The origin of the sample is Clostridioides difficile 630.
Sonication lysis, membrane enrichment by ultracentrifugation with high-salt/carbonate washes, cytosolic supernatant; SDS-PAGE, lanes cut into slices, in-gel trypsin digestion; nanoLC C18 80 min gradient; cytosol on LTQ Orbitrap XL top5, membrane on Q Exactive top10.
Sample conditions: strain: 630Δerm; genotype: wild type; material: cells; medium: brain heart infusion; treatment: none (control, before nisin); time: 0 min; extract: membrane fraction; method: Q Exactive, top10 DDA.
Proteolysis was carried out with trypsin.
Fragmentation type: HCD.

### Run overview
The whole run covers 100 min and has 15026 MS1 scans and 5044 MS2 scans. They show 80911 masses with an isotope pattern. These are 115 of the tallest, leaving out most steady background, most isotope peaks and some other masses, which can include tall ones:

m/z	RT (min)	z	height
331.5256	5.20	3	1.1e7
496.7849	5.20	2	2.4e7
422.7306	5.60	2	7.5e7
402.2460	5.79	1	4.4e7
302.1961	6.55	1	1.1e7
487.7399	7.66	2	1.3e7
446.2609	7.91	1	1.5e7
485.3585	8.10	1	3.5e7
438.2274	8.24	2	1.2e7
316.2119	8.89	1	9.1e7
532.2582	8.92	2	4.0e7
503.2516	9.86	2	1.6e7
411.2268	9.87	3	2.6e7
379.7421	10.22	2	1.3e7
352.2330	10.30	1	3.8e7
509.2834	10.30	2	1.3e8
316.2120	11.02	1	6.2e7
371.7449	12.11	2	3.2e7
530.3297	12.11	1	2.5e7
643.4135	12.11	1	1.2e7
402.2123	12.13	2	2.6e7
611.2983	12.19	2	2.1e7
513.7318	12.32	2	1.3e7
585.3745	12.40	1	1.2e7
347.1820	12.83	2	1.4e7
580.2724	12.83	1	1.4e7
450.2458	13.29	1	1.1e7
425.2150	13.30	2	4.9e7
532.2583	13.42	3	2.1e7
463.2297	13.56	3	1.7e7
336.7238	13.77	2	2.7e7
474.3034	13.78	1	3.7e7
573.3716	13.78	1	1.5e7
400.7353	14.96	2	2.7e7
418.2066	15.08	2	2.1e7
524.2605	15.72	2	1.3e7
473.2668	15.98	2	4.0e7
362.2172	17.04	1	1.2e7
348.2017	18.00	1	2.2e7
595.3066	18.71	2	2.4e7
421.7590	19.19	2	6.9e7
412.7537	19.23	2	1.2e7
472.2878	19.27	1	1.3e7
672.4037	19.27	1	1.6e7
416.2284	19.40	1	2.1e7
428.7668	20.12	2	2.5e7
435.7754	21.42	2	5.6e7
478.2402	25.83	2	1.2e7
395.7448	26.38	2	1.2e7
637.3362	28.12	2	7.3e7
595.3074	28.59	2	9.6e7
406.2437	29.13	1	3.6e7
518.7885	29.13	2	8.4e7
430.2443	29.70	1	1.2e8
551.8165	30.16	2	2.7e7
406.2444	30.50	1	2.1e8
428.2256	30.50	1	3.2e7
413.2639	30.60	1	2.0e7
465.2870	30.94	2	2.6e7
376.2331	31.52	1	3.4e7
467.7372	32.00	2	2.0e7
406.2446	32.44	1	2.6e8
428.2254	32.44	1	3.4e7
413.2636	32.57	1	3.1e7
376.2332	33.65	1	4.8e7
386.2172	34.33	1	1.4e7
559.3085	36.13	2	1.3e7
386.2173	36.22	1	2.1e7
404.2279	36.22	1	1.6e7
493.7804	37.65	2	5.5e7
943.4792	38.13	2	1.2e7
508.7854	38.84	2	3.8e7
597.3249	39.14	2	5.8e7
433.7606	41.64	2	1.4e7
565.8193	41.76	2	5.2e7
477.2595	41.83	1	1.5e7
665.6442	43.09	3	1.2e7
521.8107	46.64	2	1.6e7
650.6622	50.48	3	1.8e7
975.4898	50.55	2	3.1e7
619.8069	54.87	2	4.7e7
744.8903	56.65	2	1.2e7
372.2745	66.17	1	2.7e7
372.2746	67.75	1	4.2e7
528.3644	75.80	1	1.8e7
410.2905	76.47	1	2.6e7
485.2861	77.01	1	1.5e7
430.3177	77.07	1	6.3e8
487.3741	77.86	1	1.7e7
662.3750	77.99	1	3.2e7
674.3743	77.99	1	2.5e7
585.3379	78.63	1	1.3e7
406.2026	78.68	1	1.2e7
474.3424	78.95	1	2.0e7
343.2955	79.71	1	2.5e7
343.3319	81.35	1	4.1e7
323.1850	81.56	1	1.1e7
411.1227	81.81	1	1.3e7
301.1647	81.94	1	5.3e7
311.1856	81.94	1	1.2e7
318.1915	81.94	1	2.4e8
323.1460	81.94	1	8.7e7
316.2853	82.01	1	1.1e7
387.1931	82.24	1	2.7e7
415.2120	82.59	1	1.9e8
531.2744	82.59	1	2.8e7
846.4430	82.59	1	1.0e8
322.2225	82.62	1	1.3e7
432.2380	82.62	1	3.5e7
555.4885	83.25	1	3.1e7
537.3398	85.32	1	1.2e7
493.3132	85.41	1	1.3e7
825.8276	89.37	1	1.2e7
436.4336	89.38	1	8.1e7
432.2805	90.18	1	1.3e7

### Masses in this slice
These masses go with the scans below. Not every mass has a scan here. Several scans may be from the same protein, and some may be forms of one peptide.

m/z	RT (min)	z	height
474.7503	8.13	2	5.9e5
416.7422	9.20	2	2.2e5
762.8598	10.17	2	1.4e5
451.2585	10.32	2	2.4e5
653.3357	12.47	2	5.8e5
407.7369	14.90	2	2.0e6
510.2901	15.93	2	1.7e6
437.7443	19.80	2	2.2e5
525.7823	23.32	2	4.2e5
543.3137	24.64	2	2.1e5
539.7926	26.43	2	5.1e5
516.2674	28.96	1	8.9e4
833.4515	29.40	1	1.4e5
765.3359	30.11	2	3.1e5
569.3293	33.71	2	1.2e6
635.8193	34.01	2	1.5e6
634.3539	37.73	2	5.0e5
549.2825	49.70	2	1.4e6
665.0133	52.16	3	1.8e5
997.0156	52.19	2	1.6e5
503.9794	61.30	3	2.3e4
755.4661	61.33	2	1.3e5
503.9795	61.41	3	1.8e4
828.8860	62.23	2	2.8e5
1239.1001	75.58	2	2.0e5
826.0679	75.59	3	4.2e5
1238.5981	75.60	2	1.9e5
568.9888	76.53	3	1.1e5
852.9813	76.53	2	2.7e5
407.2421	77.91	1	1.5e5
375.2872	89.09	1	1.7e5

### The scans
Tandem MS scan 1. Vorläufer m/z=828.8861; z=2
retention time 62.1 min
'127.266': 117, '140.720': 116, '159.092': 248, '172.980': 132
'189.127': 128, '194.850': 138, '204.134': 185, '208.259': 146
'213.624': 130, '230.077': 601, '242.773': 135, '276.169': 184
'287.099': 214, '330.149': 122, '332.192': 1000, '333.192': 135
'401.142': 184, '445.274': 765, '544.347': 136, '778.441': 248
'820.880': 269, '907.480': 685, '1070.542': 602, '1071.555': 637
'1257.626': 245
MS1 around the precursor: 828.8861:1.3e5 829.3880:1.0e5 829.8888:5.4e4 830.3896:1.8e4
Peak identities: [(204.134, "y(2) +GK"), (332.192, "y(4) +GA"), (445.274, "y(5) +I"), (544.347, "y(6) +V"), (778.441, "y(8) +SF"), (907.480, "y(9) +E"), (1070.542, "y(10) +Y"), (230.077, "b(2) +ND"), (287.099, "b(3) +G"), (401.142, "b(4) +N"), (159.092, "immonium W")]
Ranked matches:
1. NDGNWYESFVIGAGK: 99%
Protein: Cell shape-determining protein MreC (mreC, Q18B04)

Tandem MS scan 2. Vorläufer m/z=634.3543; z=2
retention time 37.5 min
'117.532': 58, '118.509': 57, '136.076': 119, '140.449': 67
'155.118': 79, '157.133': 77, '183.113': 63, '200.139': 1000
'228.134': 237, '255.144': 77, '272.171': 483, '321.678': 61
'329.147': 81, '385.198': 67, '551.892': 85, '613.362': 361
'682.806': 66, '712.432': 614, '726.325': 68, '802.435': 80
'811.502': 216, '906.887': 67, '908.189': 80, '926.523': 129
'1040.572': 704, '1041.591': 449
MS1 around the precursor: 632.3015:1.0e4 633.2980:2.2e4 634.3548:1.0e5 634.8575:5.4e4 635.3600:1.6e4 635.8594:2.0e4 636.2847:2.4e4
Peak identities: [(272.171, "y(2) +PR"), (613.362, "y(5) +VIE"), (712.432, "y(6) +V"), (811.502, "y(7) +V"), (926.523, "y(8) +D"), (1040.572, "y(9) +N"), (228.134, "b(2) +NI"), (255.144, "y(2)-NH3"), (200.139, "a(2)")]
Ranked matches:
1. NINDVVVIEPR: 99%
Protein: Cell shape-determining protein MreC (mreC, Q18B04)

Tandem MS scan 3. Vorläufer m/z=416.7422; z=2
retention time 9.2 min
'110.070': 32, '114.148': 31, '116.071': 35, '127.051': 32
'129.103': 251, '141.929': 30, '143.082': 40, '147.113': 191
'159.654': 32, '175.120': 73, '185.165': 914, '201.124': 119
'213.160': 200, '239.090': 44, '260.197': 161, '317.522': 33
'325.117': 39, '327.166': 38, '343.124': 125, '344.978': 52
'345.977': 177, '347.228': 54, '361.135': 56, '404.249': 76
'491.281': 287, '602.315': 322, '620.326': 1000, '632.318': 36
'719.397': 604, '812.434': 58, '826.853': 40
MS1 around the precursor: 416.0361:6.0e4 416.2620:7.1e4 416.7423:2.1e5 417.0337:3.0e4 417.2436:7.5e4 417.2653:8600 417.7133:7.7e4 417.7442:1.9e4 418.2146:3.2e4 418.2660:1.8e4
Peak identities: [(147.113, "y(1) +K"), (260.197, "y(2) +L"), (347.228, "y(3) +S"), (404.249, "y(4) +G"), (491.281, "y(5) +S"), (620.326, "y(6) +E"), (719.397, "y(7) +V"), (213.160, "b(2) +IV"), (129.103, "y(1)-H2O"), (602.315, "y(6)-H2O"), (185.165, "a(2)"), (201.124, "int SL"), (361.135, "int ESGS")]
Ranked matches:
1. IVESGSLK: 99%
Protein: histidine kinase (CD630_27210, Q183F6)

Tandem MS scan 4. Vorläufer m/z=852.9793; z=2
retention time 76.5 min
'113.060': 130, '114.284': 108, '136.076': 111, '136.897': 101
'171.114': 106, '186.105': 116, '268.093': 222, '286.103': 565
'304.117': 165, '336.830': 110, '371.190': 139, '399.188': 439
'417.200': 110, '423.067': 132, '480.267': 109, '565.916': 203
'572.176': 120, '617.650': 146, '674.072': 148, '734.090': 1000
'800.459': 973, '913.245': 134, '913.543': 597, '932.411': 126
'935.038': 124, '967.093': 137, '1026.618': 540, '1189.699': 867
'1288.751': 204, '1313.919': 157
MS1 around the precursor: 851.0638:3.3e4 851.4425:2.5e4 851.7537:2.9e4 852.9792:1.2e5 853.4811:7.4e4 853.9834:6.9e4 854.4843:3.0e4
Peak identities: [(800.459, "y(7)"), (913.543, "y(8) +L"), (1026.618, "y(9) +I"), (1189.699, "y(10) +Y"), (1288.751, "y(11) +V"), (304.117, "b(3) +DTS"), (417.200, "b(4) +L"), (286.103, "b(3)-H2O"), (399.188, "b(4)-H2O"), (171.114, "int LG"), (136.076, "immonium Y")]
Ranked matches:
1. DTSLVYILGLNDILR: 90%
Protein: ABC-type transport system, aminoacid-family permease (CD630_17750, Q186Y6)

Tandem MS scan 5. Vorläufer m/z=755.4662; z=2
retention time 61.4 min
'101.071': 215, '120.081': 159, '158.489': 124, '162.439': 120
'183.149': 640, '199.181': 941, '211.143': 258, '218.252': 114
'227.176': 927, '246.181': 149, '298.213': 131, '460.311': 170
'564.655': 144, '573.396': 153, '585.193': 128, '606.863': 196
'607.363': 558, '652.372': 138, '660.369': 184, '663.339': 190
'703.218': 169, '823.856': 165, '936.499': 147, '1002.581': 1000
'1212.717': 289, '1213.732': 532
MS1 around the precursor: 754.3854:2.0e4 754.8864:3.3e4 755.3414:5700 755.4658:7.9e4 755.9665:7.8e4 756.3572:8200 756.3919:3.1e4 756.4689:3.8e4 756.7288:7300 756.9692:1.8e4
Peak identities: [(246.181, "y(2) +VK"), (460.311, "y(4) +TL"), (573.396, "y(5) +I"), (1002.581, "y(9)"), (1212.717, "y(11) +PI"), (606.863, "y(11)^2"), (227.176, "b(2) +IL"), (298.213, "b(3) +A"), (199.181, "a(2)"), (183.149, "int PI-CO"), (211.143, "int PI")]
Ranked matches:
1. ILAPISNEVITLVK: 90%
Protein: ABC-type transport system, aminoacid-family permease (CD630_17750, Q186Y6)

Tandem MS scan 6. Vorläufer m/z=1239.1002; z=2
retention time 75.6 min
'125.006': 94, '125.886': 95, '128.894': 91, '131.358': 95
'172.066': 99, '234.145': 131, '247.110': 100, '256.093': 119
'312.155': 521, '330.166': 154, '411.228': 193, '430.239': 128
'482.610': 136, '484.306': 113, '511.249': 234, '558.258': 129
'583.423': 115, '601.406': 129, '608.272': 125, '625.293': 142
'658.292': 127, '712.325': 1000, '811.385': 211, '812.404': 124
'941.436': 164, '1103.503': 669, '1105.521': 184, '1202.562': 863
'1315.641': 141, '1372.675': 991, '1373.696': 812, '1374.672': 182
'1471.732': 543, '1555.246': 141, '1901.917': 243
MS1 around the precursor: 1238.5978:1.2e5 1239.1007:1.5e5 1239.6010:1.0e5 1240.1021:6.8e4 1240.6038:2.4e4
Peak identities: [(234.145, "y(2) +SK"), (511.249, "y(4) +NY"), (625.293, "y(5) +N"), (712.325, "y(6) +S"), (811.385, "y(7) +V"), (1103.503, "y(9) +YE"), (1202.562, "y(10) +V"), (1315.641, "y(11) +I"), (1372.675, "y(12) +G"), (1471.732, "y(13) +V"), (330.166, "b(3) +ESI"), (1373.696, "b(14)"), (608.272, "y(5)-NH3"), (312.155, "b(3)-H2O"), (411.228, "b(4)-H2O"), (558.258, "b(5)-H2O"), (247.110, "int VM[Oxidation]")]
Ranked matches:
1. ESIVM[Oxidation]N[Deamidated]GSGLVGIVYEVSNNYSK as its M+1 isotope: 90%
Protein: Cell shape-determining protein MreC (mreC, Q18B04)

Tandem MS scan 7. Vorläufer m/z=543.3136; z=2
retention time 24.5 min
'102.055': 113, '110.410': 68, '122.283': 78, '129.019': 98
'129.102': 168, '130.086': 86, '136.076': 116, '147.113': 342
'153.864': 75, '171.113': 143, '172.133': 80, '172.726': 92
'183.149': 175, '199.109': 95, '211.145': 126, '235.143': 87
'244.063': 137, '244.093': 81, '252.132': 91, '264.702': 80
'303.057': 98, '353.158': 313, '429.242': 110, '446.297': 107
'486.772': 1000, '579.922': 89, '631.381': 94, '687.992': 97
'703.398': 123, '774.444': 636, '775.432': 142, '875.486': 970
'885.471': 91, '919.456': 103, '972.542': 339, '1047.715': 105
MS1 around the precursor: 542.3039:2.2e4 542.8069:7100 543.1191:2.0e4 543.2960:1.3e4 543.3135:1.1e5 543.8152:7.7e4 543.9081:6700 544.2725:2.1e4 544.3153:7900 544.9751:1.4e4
Peak identities: [(147.113, "y(1) +K"), (446.297, "y(4) +VSL"), (703.398, "y(6) +EQ"), (774.444, "y(7) +A"), (875.486, "y(8) +T"), (972.542, "y(9) +P"), (486.772, "y(9)^2"), (211.145, "b(2) +LP"), (129.102, "y(1)-H2O"), (130.086, "y(1)-NH3"), (429.242, "y(8)-H2O^2"), (183.149, "a(2)"), (171.113, "int PT-CO"), (199.109, "int PT"), (102.055, "immonium E")]
Ranked matches:
1. LPTAEQVSLK: 99%
Protein: Magnesium transporter (CD630_14250, Q18BU8)

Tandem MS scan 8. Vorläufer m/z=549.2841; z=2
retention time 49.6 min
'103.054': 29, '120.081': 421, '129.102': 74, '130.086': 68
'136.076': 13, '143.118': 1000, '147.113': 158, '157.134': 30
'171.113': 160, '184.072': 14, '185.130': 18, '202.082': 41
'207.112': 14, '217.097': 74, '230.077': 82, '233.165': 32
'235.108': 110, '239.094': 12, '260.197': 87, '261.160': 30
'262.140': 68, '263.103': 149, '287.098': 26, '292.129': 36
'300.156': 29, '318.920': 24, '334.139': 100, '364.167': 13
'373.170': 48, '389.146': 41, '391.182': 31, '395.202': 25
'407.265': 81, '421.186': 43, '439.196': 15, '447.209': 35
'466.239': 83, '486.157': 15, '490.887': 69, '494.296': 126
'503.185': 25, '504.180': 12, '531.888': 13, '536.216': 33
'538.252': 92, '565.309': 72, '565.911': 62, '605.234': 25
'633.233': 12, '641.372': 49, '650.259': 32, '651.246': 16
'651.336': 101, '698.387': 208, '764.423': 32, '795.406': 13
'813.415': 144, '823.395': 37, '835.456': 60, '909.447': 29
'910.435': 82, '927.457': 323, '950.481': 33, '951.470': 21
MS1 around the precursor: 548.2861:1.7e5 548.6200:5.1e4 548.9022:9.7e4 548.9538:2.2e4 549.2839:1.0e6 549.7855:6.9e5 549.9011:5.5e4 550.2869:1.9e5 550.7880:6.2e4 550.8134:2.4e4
Peak identities: [(147.113, "y(1) +K"), (260.197, "y(2) +I"), (407.265, "y(3) +F"), (494.296, "y(4) +S"), (641.372, "y(5) +F"), (698.387, "y(6) +G"), (813.415, "y(7) +D"), (927.457, "y(8) +N"), (171.113, "b(2) +GI"), (129.102, "y(1)-H2O"), (130.086, "y(1)-NH3"), (795.406, "y(7)-H2O"), (909.447, "y(8)-H2O"), (910.435, "y(8)-NH3"), (439.196, "b(5)-H2O"), (143.118, "a(2)"), (202.082, "int ND-CO"), (207.112, "int FS-CO"), (217.097, "int FS-H2O"), (230.077, "int ND"), (233.165, "int FI-CO"), (235.108, "int FS"), (261.160, "int FI"), (287.098, "int NDG"), (292.129, "int GFS"), (120.081, "immonium F")]
Ranked matches:
1. GINDGFSFIK: 99%
Protein: Cell shape-determining protein MreC (mreC, Q18B04)
Likely interfering peptide: FDAIIFEDK, 2+, precursor 549.28. Ions: y(2) 262.140, b(2) 263.103, b(3) 334.139, y(3) 391.182, y(4) 538.252, y(5) 651.336, y(6) 764.423, y(7) 835.456, y(8) 950.481

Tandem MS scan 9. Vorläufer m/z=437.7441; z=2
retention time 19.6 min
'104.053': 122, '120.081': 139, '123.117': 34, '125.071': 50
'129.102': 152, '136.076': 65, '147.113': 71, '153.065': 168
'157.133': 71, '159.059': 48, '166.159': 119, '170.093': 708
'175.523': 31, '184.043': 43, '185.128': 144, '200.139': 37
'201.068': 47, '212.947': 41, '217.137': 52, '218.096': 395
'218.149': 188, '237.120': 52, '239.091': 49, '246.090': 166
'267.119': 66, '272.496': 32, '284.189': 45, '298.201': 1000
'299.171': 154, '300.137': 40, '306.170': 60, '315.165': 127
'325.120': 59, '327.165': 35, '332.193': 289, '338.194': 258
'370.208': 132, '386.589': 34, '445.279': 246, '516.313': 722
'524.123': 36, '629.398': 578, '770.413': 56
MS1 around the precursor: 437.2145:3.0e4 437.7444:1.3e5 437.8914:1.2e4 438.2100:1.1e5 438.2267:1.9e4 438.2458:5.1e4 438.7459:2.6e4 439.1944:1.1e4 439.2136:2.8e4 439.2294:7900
Peak identities: [(147.113, "y(1) +K"), (218.149, "y(2) +A"), (332.193, "y(3) +N"), (445.279, "y(4) +L"), (516.313, "y(5) +A"), (629.398, "y(6) +I"), (246.090, "b(2) +NM"), (129.102, "y(1)-H2O"), (200.139, "y(2)-H2O"), (315.165, "y(3)-NH3"), (218.096, "a(2)"), (157.133, "int IA-CO"), (185.128, "int IA"), (299.171, "int ALN"), (370.208, "int ALNA"), (104.053, "immonium M")]
Ranked matches:
1. NMIALNAK: 99%
Protein: Cell shape-determining protein MreC (mreC, Q18B04)

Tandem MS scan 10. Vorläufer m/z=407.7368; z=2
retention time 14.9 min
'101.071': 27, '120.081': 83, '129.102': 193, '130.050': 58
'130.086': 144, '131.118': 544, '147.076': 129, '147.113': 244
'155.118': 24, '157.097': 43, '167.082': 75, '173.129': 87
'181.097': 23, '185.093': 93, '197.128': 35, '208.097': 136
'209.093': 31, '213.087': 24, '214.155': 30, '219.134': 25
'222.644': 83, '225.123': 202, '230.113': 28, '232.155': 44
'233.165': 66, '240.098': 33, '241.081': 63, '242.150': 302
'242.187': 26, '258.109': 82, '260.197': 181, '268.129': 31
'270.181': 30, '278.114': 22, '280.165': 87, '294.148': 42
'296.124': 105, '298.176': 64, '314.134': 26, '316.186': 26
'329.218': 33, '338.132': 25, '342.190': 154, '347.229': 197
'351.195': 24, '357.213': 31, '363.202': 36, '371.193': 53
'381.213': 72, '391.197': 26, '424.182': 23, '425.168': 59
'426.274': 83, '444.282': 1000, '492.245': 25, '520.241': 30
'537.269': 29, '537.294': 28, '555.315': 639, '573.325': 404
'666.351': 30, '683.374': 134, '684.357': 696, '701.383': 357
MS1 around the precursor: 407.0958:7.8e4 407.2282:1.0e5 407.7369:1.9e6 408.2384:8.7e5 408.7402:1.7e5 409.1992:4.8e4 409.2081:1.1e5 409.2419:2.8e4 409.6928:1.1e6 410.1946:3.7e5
Peak identities: [(147.113, "y(1) +K"), (260.197, "y(2) +L"), (347.229, "y(3) +S"), (444.282, "y(4) +P"), (222.644, "y(4)^2"), (573.325, "y(5) +E"), (701.383, "y(6) +Q"), (351.195, "y(6)^2"), (242.150, "b(2) +LQ"), (371.193, "b(3) +E"), (129.102, "y(1)-H2O"), (130.086, "y(1)-NH3"), (242.187, "y(2)-H2O"), (329.218, "y(3)-H2O"), (426.274, "y(4)-H2O"), (555.315, "y(5)-H2O"), (683.374, "y(6)-H2O"), (684.357, "y(6)-NH3"), (342.190, "y(6)-H2O^2"), (225.123, "b(2)-NH3"), (537.269, "b(5)-H2O"), (214.155, "a(2)"), (157.097, "int PS-CO"), (167.082, "int PS-H2O"), (185.093, "int PS"), (230.113, "int QE-CO"), (240.098, "int QE-H2O"), (258.109, "int QE"), (280.165, "int PSL-H2O"), (296.124, "int EPS-H2O"), (298.176, "int PSL"), (314.134, "int EPS"), (101.071, "immonium Q")]
Ranked matches:
1. LQEPSLK: 50%
2. LQEPSIK: 50%
I/L variants: identical fragment masses.
Protein: ABC-type transport system, oligopeptide-family permease protein (appC, Q183A8)

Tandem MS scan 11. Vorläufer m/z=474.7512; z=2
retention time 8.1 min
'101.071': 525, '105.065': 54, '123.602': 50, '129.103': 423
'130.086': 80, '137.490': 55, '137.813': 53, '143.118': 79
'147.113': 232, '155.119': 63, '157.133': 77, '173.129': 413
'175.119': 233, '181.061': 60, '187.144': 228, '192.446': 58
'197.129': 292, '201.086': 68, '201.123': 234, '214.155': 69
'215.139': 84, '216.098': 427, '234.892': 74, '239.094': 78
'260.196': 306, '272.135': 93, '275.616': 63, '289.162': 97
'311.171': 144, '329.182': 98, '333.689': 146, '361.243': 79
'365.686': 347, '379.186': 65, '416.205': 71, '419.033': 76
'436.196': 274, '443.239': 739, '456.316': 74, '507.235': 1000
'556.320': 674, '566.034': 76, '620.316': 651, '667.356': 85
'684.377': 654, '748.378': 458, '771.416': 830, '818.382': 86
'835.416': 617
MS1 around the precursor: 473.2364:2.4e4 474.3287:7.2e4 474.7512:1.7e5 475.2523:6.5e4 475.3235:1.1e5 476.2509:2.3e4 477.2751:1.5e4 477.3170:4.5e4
Peak identities: [(175.119, "y(1) +R"), (289.162, "y(2) +N"), (436.196, "y(3) +M[Oxidation]"), (507.235, "y(4) +A"), (620.316, "y(5) +I"), (748.378, "y(6) +Q"), (835.416, "y(7) +S"), (201.123, "b(2) +IS"), (329.182, "b(3) +Q"), (272.135, "y(2)-NH3"), (443.239, "y(4)-CH4SO"), (556.320, "y(5)-CH4SO"), (684.377, "y(6)-CH4SO"), (771.416, "y(7)-CH4SO"), (818.382, "y(7)-NH3"), (311.171, "b(3)-H2O"), (173.129, "a(2)"), (101.071, "immonium Q")]
Ranked matches:
1. ISQIAM[Oxidation]NR: 99%
Protein: ABC-type transport system, aminoacid-family permease (CD630_17750, Q186Y6)

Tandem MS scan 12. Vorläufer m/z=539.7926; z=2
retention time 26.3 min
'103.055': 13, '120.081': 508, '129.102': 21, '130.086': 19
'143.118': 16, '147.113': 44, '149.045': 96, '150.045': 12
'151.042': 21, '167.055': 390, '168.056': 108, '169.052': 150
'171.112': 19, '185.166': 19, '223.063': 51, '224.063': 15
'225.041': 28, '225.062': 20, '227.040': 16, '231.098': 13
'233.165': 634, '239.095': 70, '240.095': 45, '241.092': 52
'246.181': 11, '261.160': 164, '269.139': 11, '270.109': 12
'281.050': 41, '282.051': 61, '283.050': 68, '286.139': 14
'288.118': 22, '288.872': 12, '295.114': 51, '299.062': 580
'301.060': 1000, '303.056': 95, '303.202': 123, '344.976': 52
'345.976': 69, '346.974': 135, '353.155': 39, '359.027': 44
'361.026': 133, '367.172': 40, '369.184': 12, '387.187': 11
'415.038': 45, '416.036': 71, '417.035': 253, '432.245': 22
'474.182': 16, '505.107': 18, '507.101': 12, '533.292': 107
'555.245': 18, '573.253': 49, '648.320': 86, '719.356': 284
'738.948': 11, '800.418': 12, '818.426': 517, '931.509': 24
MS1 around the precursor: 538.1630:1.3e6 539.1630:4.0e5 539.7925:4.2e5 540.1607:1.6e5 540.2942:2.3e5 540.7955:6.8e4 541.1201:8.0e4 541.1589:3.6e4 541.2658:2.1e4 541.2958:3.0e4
Peak identities: [(147.113, "y(1) +K"), (246.181, "y(2) +V"), (303.202, "y(3) +G"), (432.245, "y(4) +E"), (533.292, "y(5) +T"), (648.320, "y(6) +D"), (719.356, "y(7) +A"), (818.426, "y(8) +V"), (931.509, "y(9) +I"), (261.160, "b(2) +FI"), (129.102, "y(1)-H2O"), (130.086, "y(1)-NH3"), (800.418, "y(8)-H2O"), (233.165, "a(2)"), (270.109, "int ADT-H2O"), (286.139, "int VAD"), (288.118, "int ADT"), (387.187, "int VADT"), (120.081, "immonium F")]
Ranked matches:
1. FIVADTEGVK: 99%
Protein: Cation efflux protein (CD630_35200, Q181B8)

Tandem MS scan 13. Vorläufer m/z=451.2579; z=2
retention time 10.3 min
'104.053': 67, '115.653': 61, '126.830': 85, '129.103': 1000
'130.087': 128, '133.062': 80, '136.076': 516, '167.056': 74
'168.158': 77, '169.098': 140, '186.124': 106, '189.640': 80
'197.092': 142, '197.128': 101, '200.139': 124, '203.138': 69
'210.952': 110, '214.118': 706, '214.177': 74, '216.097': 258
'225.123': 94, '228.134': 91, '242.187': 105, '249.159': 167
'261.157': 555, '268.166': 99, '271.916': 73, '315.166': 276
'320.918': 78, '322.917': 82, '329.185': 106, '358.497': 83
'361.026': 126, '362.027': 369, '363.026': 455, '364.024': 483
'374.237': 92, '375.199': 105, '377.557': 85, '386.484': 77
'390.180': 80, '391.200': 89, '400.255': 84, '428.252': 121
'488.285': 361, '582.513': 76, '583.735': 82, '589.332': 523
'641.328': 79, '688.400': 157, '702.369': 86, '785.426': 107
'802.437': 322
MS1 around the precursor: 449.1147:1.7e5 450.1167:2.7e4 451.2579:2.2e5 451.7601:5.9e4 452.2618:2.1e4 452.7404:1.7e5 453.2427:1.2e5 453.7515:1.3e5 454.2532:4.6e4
Peak identities: [(133.062, "y(1) +N"), (261.157, "y(2) +K"), (374.237, "y(3) +I"), (488.285, "y(4) +N"), (589.332, "y(5) +T"), (688.400, "y(6) +V"), (802.437, "y(7) +N"), (214.118, "b(2) +VN"), (785.426, "y(7)-NH3"), (197.092, "b(2)-NH3"), (186.124, "a(2)"), (315.166, "int NVT"), (329.185, "int TNI"), (428.252, "int VTNI")]
Ranked matches:
1. VNVTNIKN: 99%
Protein: Membrane-membrane-associated CAAX amino terminal protease (CD630_01560, Q18CP7)

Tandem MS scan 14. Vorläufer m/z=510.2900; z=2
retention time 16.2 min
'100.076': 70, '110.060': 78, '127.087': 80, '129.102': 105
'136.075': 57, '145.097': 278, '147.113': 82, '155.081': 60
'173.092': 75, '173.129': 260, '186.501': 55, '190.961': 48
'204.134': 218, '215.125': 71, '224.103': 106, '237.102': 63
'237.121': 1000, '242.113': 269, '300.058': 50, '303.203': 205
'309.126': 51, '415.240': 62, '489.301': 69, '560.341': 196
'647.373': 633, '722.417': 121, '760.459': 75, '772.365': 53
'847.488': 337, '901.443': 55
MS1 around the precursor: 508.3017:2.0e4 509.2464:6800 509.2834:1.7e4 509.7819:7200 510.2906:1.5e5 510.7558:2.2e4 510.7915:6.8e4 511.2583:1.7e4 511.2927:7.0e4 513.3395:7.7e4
Peak identities: [(147.113, "y(1) +K"), (204.134, "y(2) +G"), (303.203, "y(3) +V"), (489.301, "y(5) +SV"), (560.341, "y(6) +A"), (647.373, "y(7) +S"), (760.459, "y(8) +I"), (847.488, "y(9) +S"), (173.092, "b(2) +AT"), (129.102, "y(1)-H2O"), (415.240, "y(9)-H2O^2"), (155.081, "b(2)-H2O"), (242.113, "b(3)-H2O"), (145.097, "a(2)")]
Ranked matches:
1. ATSISASVVGK: 99%
Protein: Cell shape-determining protein MreC (mreC, Q18B04)

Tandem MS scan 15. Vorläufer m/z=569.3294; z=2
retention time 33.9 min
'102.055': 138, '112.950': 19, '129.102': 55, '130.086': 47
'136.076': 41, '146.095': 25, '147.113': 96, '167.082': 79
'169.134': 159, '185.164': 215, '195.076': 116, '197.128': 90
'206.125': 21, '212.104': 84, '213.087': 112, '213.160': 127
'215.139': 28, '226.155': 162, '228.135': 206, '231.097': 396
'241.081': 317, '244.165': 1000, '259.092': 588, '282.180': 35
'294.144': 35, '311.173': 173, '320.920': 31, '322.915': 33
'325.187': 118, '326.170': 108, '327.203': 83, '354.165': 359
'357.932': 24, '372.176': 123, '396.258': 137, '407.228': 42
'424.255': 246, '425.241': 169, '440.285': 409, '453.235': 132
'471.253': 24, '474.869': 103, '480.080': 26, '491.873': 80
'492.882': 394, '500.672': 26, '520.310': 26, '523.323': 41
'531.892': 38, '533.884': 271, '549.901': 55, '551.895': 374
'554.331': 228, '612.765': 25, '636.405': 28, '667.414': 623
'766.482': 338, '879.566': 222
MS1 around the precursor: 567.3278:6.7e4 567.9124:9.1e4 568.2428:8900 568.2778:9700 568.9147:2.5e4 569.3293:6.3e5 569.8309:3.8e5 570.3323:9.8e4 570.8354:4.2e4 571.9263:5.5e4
Peak identities: [(147.113, "y(1) +K"), (244.165, "y(2) +P"), (440.285, "y(4) +PV"), (554.331, "y(5) +N"), (667.414, "y(6) +L"), (766.482, "y(7) +V"), (879.566, "y(8) +L"), (259.092, "b(2) +EE"), (372.176, "b(3) +L"), (129.102, "y(1)-H2O"), (130.086, "y(1)-NH3"), (226.155, "y(2)-H2O"), (241.081, "b(2)-H2O"), (354.165, "b(3)-H2O"), (453.235, "b(4)-H2O"), (102.055, "a(1)"), (231.097, "a(2)"), (169.134, "int PV-CO"), (185.164, "int LV-CO"), (197.128, "int PV"), (212.104, "int NP"), (213.160, "int LV"), (228.135, "int LN"), (311.173, "int NPV"), (325.187, "int LNP"), (327.203, "int VLN"), (424.255, "int VLNP")]
Ranked matches:
1. EELVLNPVPK: 99%
Protein: Cytosine permease (CD630_27380, Q183H3)

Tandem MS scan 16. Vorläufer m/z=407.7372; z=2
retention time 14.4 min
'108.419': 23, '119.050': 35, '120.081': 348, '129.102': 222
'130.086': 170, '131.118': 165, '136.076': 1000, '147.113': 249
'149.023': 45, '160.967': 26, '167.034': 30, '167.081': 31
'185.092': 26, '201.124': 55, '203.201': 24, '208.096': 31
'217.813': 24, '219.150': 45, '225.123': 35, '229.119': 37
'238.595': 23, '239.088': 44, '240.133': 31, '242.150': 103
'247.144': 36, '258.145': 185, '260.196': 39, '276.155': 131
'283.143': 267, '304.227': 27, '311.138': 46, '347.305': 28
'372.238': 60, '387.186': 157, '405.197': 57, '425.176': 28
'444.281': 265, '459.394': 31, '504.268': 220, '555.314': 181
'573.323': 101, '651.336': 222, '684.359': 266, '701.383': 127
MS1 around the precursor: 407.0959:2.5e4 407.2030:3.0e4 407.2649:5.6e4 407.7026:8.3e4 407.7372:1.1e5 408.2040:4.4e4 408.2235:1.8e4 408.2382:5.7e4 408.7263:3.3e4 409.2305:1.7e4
Peak identities: [(147.113, "y(1) +K"), (260.196, "y(2) +L"), (444.281, "y(4) +PS"), (573.323, "y(5) +E"), (701.383, "y(6) +Q"), (242.150, "b(2) +LQ"), (129.102, "y(1)-H2O"), (130.086, "y(1)-NH3"), (555.314, "y(5)-H2O"), (684.359, "y(6)-NH3"), (225.123, "b(2)-NH3"), (651.336, "b(6)-NH3")]
Ranked matches:
1. LQEPSLK: 50%
2. LQEPSIK: 50%
I/L variants: identical fragment masses.
Protein: ABC-type transport system, oligopeptide-family permease protein (appC, Q183A8)

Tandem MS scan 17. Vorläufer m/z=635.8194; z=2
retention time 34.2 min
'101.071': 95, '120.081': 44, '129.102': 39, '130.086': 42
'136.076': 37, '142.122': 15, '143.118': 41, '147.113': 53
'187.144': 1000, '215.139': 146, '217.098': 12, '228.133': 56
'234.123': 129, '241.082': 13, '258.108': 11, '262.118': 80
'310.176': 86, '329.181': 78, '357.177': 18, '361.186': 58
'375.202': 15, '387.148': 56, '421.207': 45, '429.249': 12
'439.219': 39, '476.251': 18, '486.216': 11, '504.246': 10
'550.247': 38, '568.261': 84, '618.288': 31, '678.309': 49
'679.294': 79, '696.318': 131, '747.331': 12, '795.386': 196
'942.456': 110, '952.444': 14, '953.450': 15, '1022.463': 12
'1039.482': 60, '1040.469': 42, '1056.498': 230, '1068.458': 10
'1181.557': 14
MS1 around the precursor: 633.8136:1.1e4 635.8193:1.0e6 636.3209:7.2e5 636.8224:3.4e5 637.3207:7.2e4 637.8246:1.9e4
Peak identities: [(147.113, "y(1) +K"), (310.176, "y(2) +Y"), (439.219, "y(3) +E"), (568.261, "y(4) +E"), (696.318, "y(5) +Q"), (795.386, "y(6) +V"), (942.456, "y(7) +F"), (1056.498, "y(8) +N"), (215.139, "b(2) +TL"), (329.181, "b(3) +N"), (476.251, "b(4) +F"), (129.102, "y(1)-H2O"), (130.086, "y(1)-NH3"), (421.207, "y(3)-H2O"), (550.247, "y(4)-H2O"), (678.309, "y(5)-H2O"), (679.294, "y(5)-NH3"), (187.144, "a(2)"), (228.133, "int LN"), (234.123, "int NF-CO"), (258.108, "int QE"), (262.118, "int NF"), (357.177, "int VQE"), (361.186, "int NFV"), (375.202, "int LNF"), (387.148, "int QEE"), (486.216, "int VQEE"), (504.246, "int FVQE"), (101.071, "immonium Q"), (120.081, "immonium F"), (136.076, "immonium Y")]
Ranked matches:
1. TLNFVQEEYK: 99%
Protein: Cell shape-determining protein MreC (mreC, Q18B04)

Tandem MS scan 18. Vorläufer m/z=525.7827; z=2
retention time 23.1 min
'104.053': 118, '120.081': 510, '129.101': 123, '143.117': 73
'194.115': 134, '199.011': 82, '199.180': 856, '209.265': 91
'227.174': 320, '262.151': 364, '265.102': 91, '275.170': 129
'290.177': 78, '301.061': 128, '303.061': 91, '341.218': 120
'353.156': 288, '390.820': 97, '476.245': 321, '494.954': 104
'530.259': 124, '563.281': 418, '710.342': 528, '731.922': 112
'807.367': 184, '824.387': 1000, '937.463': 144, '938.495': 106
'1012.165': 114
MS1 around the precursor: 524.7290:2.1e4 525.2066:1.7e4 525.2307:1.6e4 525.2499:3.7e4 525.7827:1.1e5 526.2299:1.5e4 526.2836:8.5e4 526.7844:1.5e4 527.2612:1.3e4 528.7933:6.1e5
Peak identities: [(275.170, "y(3) +AGK"), (476.245, "y(5) +SN"), (563.281, "y(6) +S"), (710.342, "y(7) +F"), (824.387, "y(8) +N"), (937.463, "y(9) +L"), (227.174, "b(2) +IL"), (341.218, "b(3) +N"), (129.101, "y(1)-H2O"), (807.367, "y(8)-NH3"), (199.180, "a(2)"), (120.081, "immonium F")]
Ranked matches:
1. ILNFSSNAGK: 99%
Protein: Membrane protein (CD630_05170, Q188W6)

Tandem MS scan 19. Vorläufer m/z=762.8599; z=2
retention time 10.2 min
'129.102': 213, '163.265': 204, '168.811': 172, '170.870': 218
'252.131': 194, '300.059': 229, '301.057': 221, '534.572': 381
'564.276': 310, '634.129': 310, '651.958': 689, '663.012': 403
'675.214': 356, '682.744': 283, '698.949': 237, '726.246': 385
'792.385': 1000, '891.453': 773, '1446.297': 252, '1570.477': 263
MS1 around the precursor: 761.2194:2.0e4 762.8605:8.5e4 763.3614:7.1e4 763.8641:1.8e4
Peak identities: [(564.276, "y(5)"), (792.385, "y(7) +DI"), (891.453, "y(8) +V")]
Ranked matches:
1. SSSDEKVDISTNSR: 60%
Protein: Membrane protein (CD630_32280, Q17ZX3), if the peptide is right

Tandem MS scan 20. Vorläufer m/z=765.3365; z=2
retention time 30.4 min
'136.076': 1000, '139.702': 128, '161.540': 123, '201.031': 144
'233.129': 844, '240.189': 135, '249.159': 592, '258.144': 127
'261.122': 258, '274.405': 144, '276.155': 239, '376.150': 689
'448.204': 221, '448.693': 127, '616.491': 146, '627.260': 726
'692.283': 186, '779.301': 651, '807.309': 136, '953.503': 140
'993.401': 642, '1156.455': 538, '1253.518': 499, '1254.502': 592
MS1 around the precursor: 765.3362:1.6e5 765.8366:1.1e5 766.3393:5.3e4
Peak identities: [(276.155, "y(2) +EK"), (448.204, "y(4) +GD"), (692.283, "y(6) +ED"), (779.301, "y(7) +S"), (993.401, "y(9) +DV"), (1156.455, "y(10) +Y"), (1253.518, "y(11) +P"), (627.260, "y(11)^2"), (1254.502, "b(11)"), (258.144, "y(2)-H2O"), (249.159, "a(2)"), (233.129, "int YP-CO"), (261.122, "int YP"), (376.150, "int PYD"), (136.076, "immonium Y")]
Ranked matches:
1. LYPYDVSEDGDEK: 99%
Protein: Membrane protein (CD630_32280, Q17ZX3)

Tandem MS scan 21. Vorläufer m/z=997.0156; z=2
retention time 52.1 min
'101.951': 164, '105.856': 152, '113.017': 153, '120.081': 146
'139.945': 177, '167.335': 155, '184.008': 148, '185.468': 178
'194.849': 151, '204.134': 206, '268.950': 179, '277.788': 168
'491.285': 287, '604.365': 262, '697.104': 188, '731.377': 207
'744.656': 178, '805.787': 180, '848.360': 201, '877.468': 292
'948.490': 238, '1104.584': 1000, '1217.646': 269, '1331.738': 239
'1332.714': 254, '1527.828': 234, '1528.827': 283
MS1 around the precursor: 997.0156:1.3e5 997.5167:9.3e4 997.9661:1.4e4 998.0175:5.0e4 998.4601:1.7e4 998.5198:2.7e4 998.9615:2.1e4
Peak identities: [(204.134, "y(2) +GK"), (491.285, "y(5) +TSV"), (604.365, "y(6) +I"), (877.468, "y(9) +SDA"), (948.490, "y(10) +A"), (1104.584, "y(12) +GV"), (1331.738, "y(14) +NL"), (1527.828, "y(16) +PV"), (120.081, "immonium F"), (1528.827, "y(16) 13C")]
Ranked matches:
1. FSSGSPVNLGVASDAITSVGK: 90%
Protein: Cell shape-determining protein MreC (mreC, Q18B04)

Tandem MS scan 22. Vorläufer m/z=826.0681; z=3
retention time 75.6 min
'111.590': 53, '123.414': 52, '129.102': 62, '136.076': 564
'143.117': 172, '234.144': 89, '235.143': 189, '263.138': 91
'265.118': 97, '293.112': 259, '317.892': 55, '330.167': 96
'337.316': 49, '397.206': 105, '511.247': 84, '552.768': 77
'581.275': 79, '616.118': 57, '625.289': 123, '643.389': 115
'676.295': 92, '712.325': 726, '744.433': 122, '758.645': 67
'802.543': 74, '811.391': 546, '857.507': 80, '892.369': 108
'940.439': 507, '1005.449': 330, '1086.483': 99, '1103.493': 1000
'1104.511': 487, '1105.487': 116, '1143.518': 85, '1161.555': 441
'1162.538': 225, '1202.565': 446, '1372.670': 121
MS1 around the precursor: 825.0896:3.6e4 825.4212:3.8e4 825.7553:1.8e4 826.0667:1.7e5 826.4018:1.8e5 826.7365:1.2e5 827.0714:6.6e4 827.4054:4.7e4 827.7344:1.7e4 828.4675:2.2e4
Peak identities: [(234.144, "y(2) +SK"), (397.206, "y(3) +Y"), (511.247, "y(4) +N"), (625.289, "y(5) +N"), (712.325, "y(6) +S"), (811.391, "y(7) +V"), (940.439, "y(8) +E"), (1103.493, "y(9) +Y"), (1202.565, "y(10) +V"), (1372.670, "y(12) +GI"), (330.167, "b(3) +ESI"), (892.369, "b(9)"), (1005.449, "b(10) +L"), (1104.511, "b(11) +V"), (1161.555, "b(12) +G"), (129.102, "y(1)-H2O"), (1086.483, "y(9)-NH3"), (1143.518, "b(12)-H2O"), (235.143, "int VY-CO"), (263.138, "int VY"), (265.118, "int YE-CO"), (293.112, "int YE"), (136.076, "immonium Y")]
Ranked matches:
1. ESIVM[Oxidation]N[Deamidated]GSGLVGIVYEVSNNYSK: 90%
Protein: Cell shape-determining protein MreC (mreC, Q18B04)

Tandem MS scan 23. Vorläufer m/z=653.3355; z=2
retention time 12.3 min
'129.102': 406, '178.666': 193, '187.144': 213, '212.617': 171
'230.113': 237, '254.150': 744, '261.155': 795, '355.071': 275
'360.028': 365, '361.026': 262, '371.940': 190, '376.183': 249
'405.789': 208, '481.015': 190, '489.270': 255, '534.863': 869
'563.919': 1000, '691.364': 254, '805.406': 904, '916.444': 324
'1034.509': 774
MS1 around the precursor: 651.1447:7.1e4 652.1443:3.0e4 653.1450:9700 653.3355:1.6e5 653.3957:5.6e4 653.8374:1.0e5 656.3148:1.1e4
Peak identities: [(261.155, "y(2) +NK"), (376.183, "y(3) +D"), (489.270, "y(4) +L"), (691.364, "y(6) +TT"), (805.406, "y(7) +N"), (1034.509, "y(9) +TQ"), (129.102, "y(1)-H2O"), (916.444, "y(8)-NH3"), (254.150, "b(3)-H2O"), (230.113, "int TQ")]
Ranked matches:
1. GTITQNTTLDNK: 99%
Protein: Cell shape-determining protein MreC (mreC, Q18B04)

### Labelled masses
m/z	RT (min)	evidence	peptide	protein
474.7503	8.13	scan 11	ISQIAM[Oxidation]NR	ABC-type transport system, aminoacid-family permease (Q186Y6)
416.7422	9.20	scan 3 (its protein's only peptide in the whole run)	IVESGSLK	histidine kinase (Q183F6) (rests on one peptide)
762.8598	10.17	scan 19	SSSDEKVDISTNSR (uncertain)	Membrane protein (Q17ZX3), if the peptide is right
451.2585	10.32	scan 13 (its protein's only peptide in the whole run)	VNVTNIKN	Membrane-membrane-associated CAAX amino terminal protease (Q18CP7) (rests on one peptide)
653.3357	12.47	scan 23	GTITQNTTLDNK	mreC
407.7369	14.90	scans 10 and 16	LQEPSLK (I or L uncertain)	appC
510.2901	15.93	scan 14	ATSISASVVGK	mreC
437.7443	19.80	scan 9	NMIALNAK	mreC
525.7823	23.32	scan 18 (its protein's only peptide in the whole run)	ILNFSSNAGK	Membrane protein (Q188W6) (rests on one peptide)
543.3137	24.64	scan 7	LPTAEQVSLK	Magnesium transporter (Q18BU8)
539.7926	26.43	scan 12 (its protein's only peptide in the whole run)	FIVADTEGVK	Cation efflux protein (Q181B8) (rests on one peptide)
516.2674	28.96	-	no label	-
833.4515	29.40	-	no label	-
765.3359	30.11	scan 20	LYPYDVSEDGDEK	Membrane protein (Q17ZX3)
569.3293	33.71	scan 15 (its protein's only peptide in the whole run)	EELVLNPVPK	Cytosine permease (Q183H3) (rests on one peptide)
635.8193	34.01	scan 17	TLNFVQEEYK	mreC
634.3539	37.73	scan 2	NINDVVVIEPR	mreC
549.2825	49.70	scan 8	GINDGFSFIK	mreC
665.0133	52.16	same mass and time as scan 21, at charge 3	FSSGSPVNLGVASDAITSVGK	mreC
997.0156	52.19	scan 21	FSSGSPVNLGVASDAITSVGK	mreC
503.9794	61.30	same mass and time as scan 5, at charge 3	ILAPISNEVITLVK	ABC-type transport system, aminoacid-family permease (Q186Y6)
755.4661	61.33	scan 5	ILAPISNEVITLVK	ABC-type transport system, aminoacid-family permease (Q186Y6)
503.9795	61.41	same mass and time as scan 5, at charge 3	ILAPISNEVITLVK	ABC-type transport system, aminoacid-family permease (Q186Y6)
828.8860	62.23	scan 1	NDGNWYESFVIGAGK	mreC
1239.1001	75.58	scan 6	ESIVM[Oxidation]N[Deamidated]GSGLVGIVYEVSNNYSK as its M+1 isotope	mreC
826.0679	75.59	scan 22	ESIVM[Oxidation]N[Deamidated]GSGLVGIVYEVSNNYSK	mreC
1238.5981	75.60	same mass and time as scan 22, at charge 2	ESIVM[Oxidation]N[Deamidated]GSGLVGIVYEVSNNYSK	mreC
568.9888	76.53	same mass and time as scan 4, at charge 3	DTSLVYILGLNDILR	ABC-type transport system, aminoacid-family permease (Q186Y6)
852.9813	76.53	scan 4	DTSLVYILGLNDILR	ABC-type transport system, aminoacid-family permease (Q186Y6)
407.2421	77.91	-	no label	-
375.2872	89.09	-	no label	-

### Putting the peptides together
- Scans 1, 2, 6, 8, 9, 14, 17, 21, 22 and 23: 9 peptides of Cell shape-determining protein MreC (mreC, Q18B04). These scans cover residues 42-72, 101-108, 121-156, 163-185, 208-219 and 286-296 of its 299 residues.
- Scans 4, 5 and 11: 3 peptides of ABC-type transport system, aminoacid-family permease (CD630_17750, Q186Y6). These scans cover residues 131-167 of its 203 residues.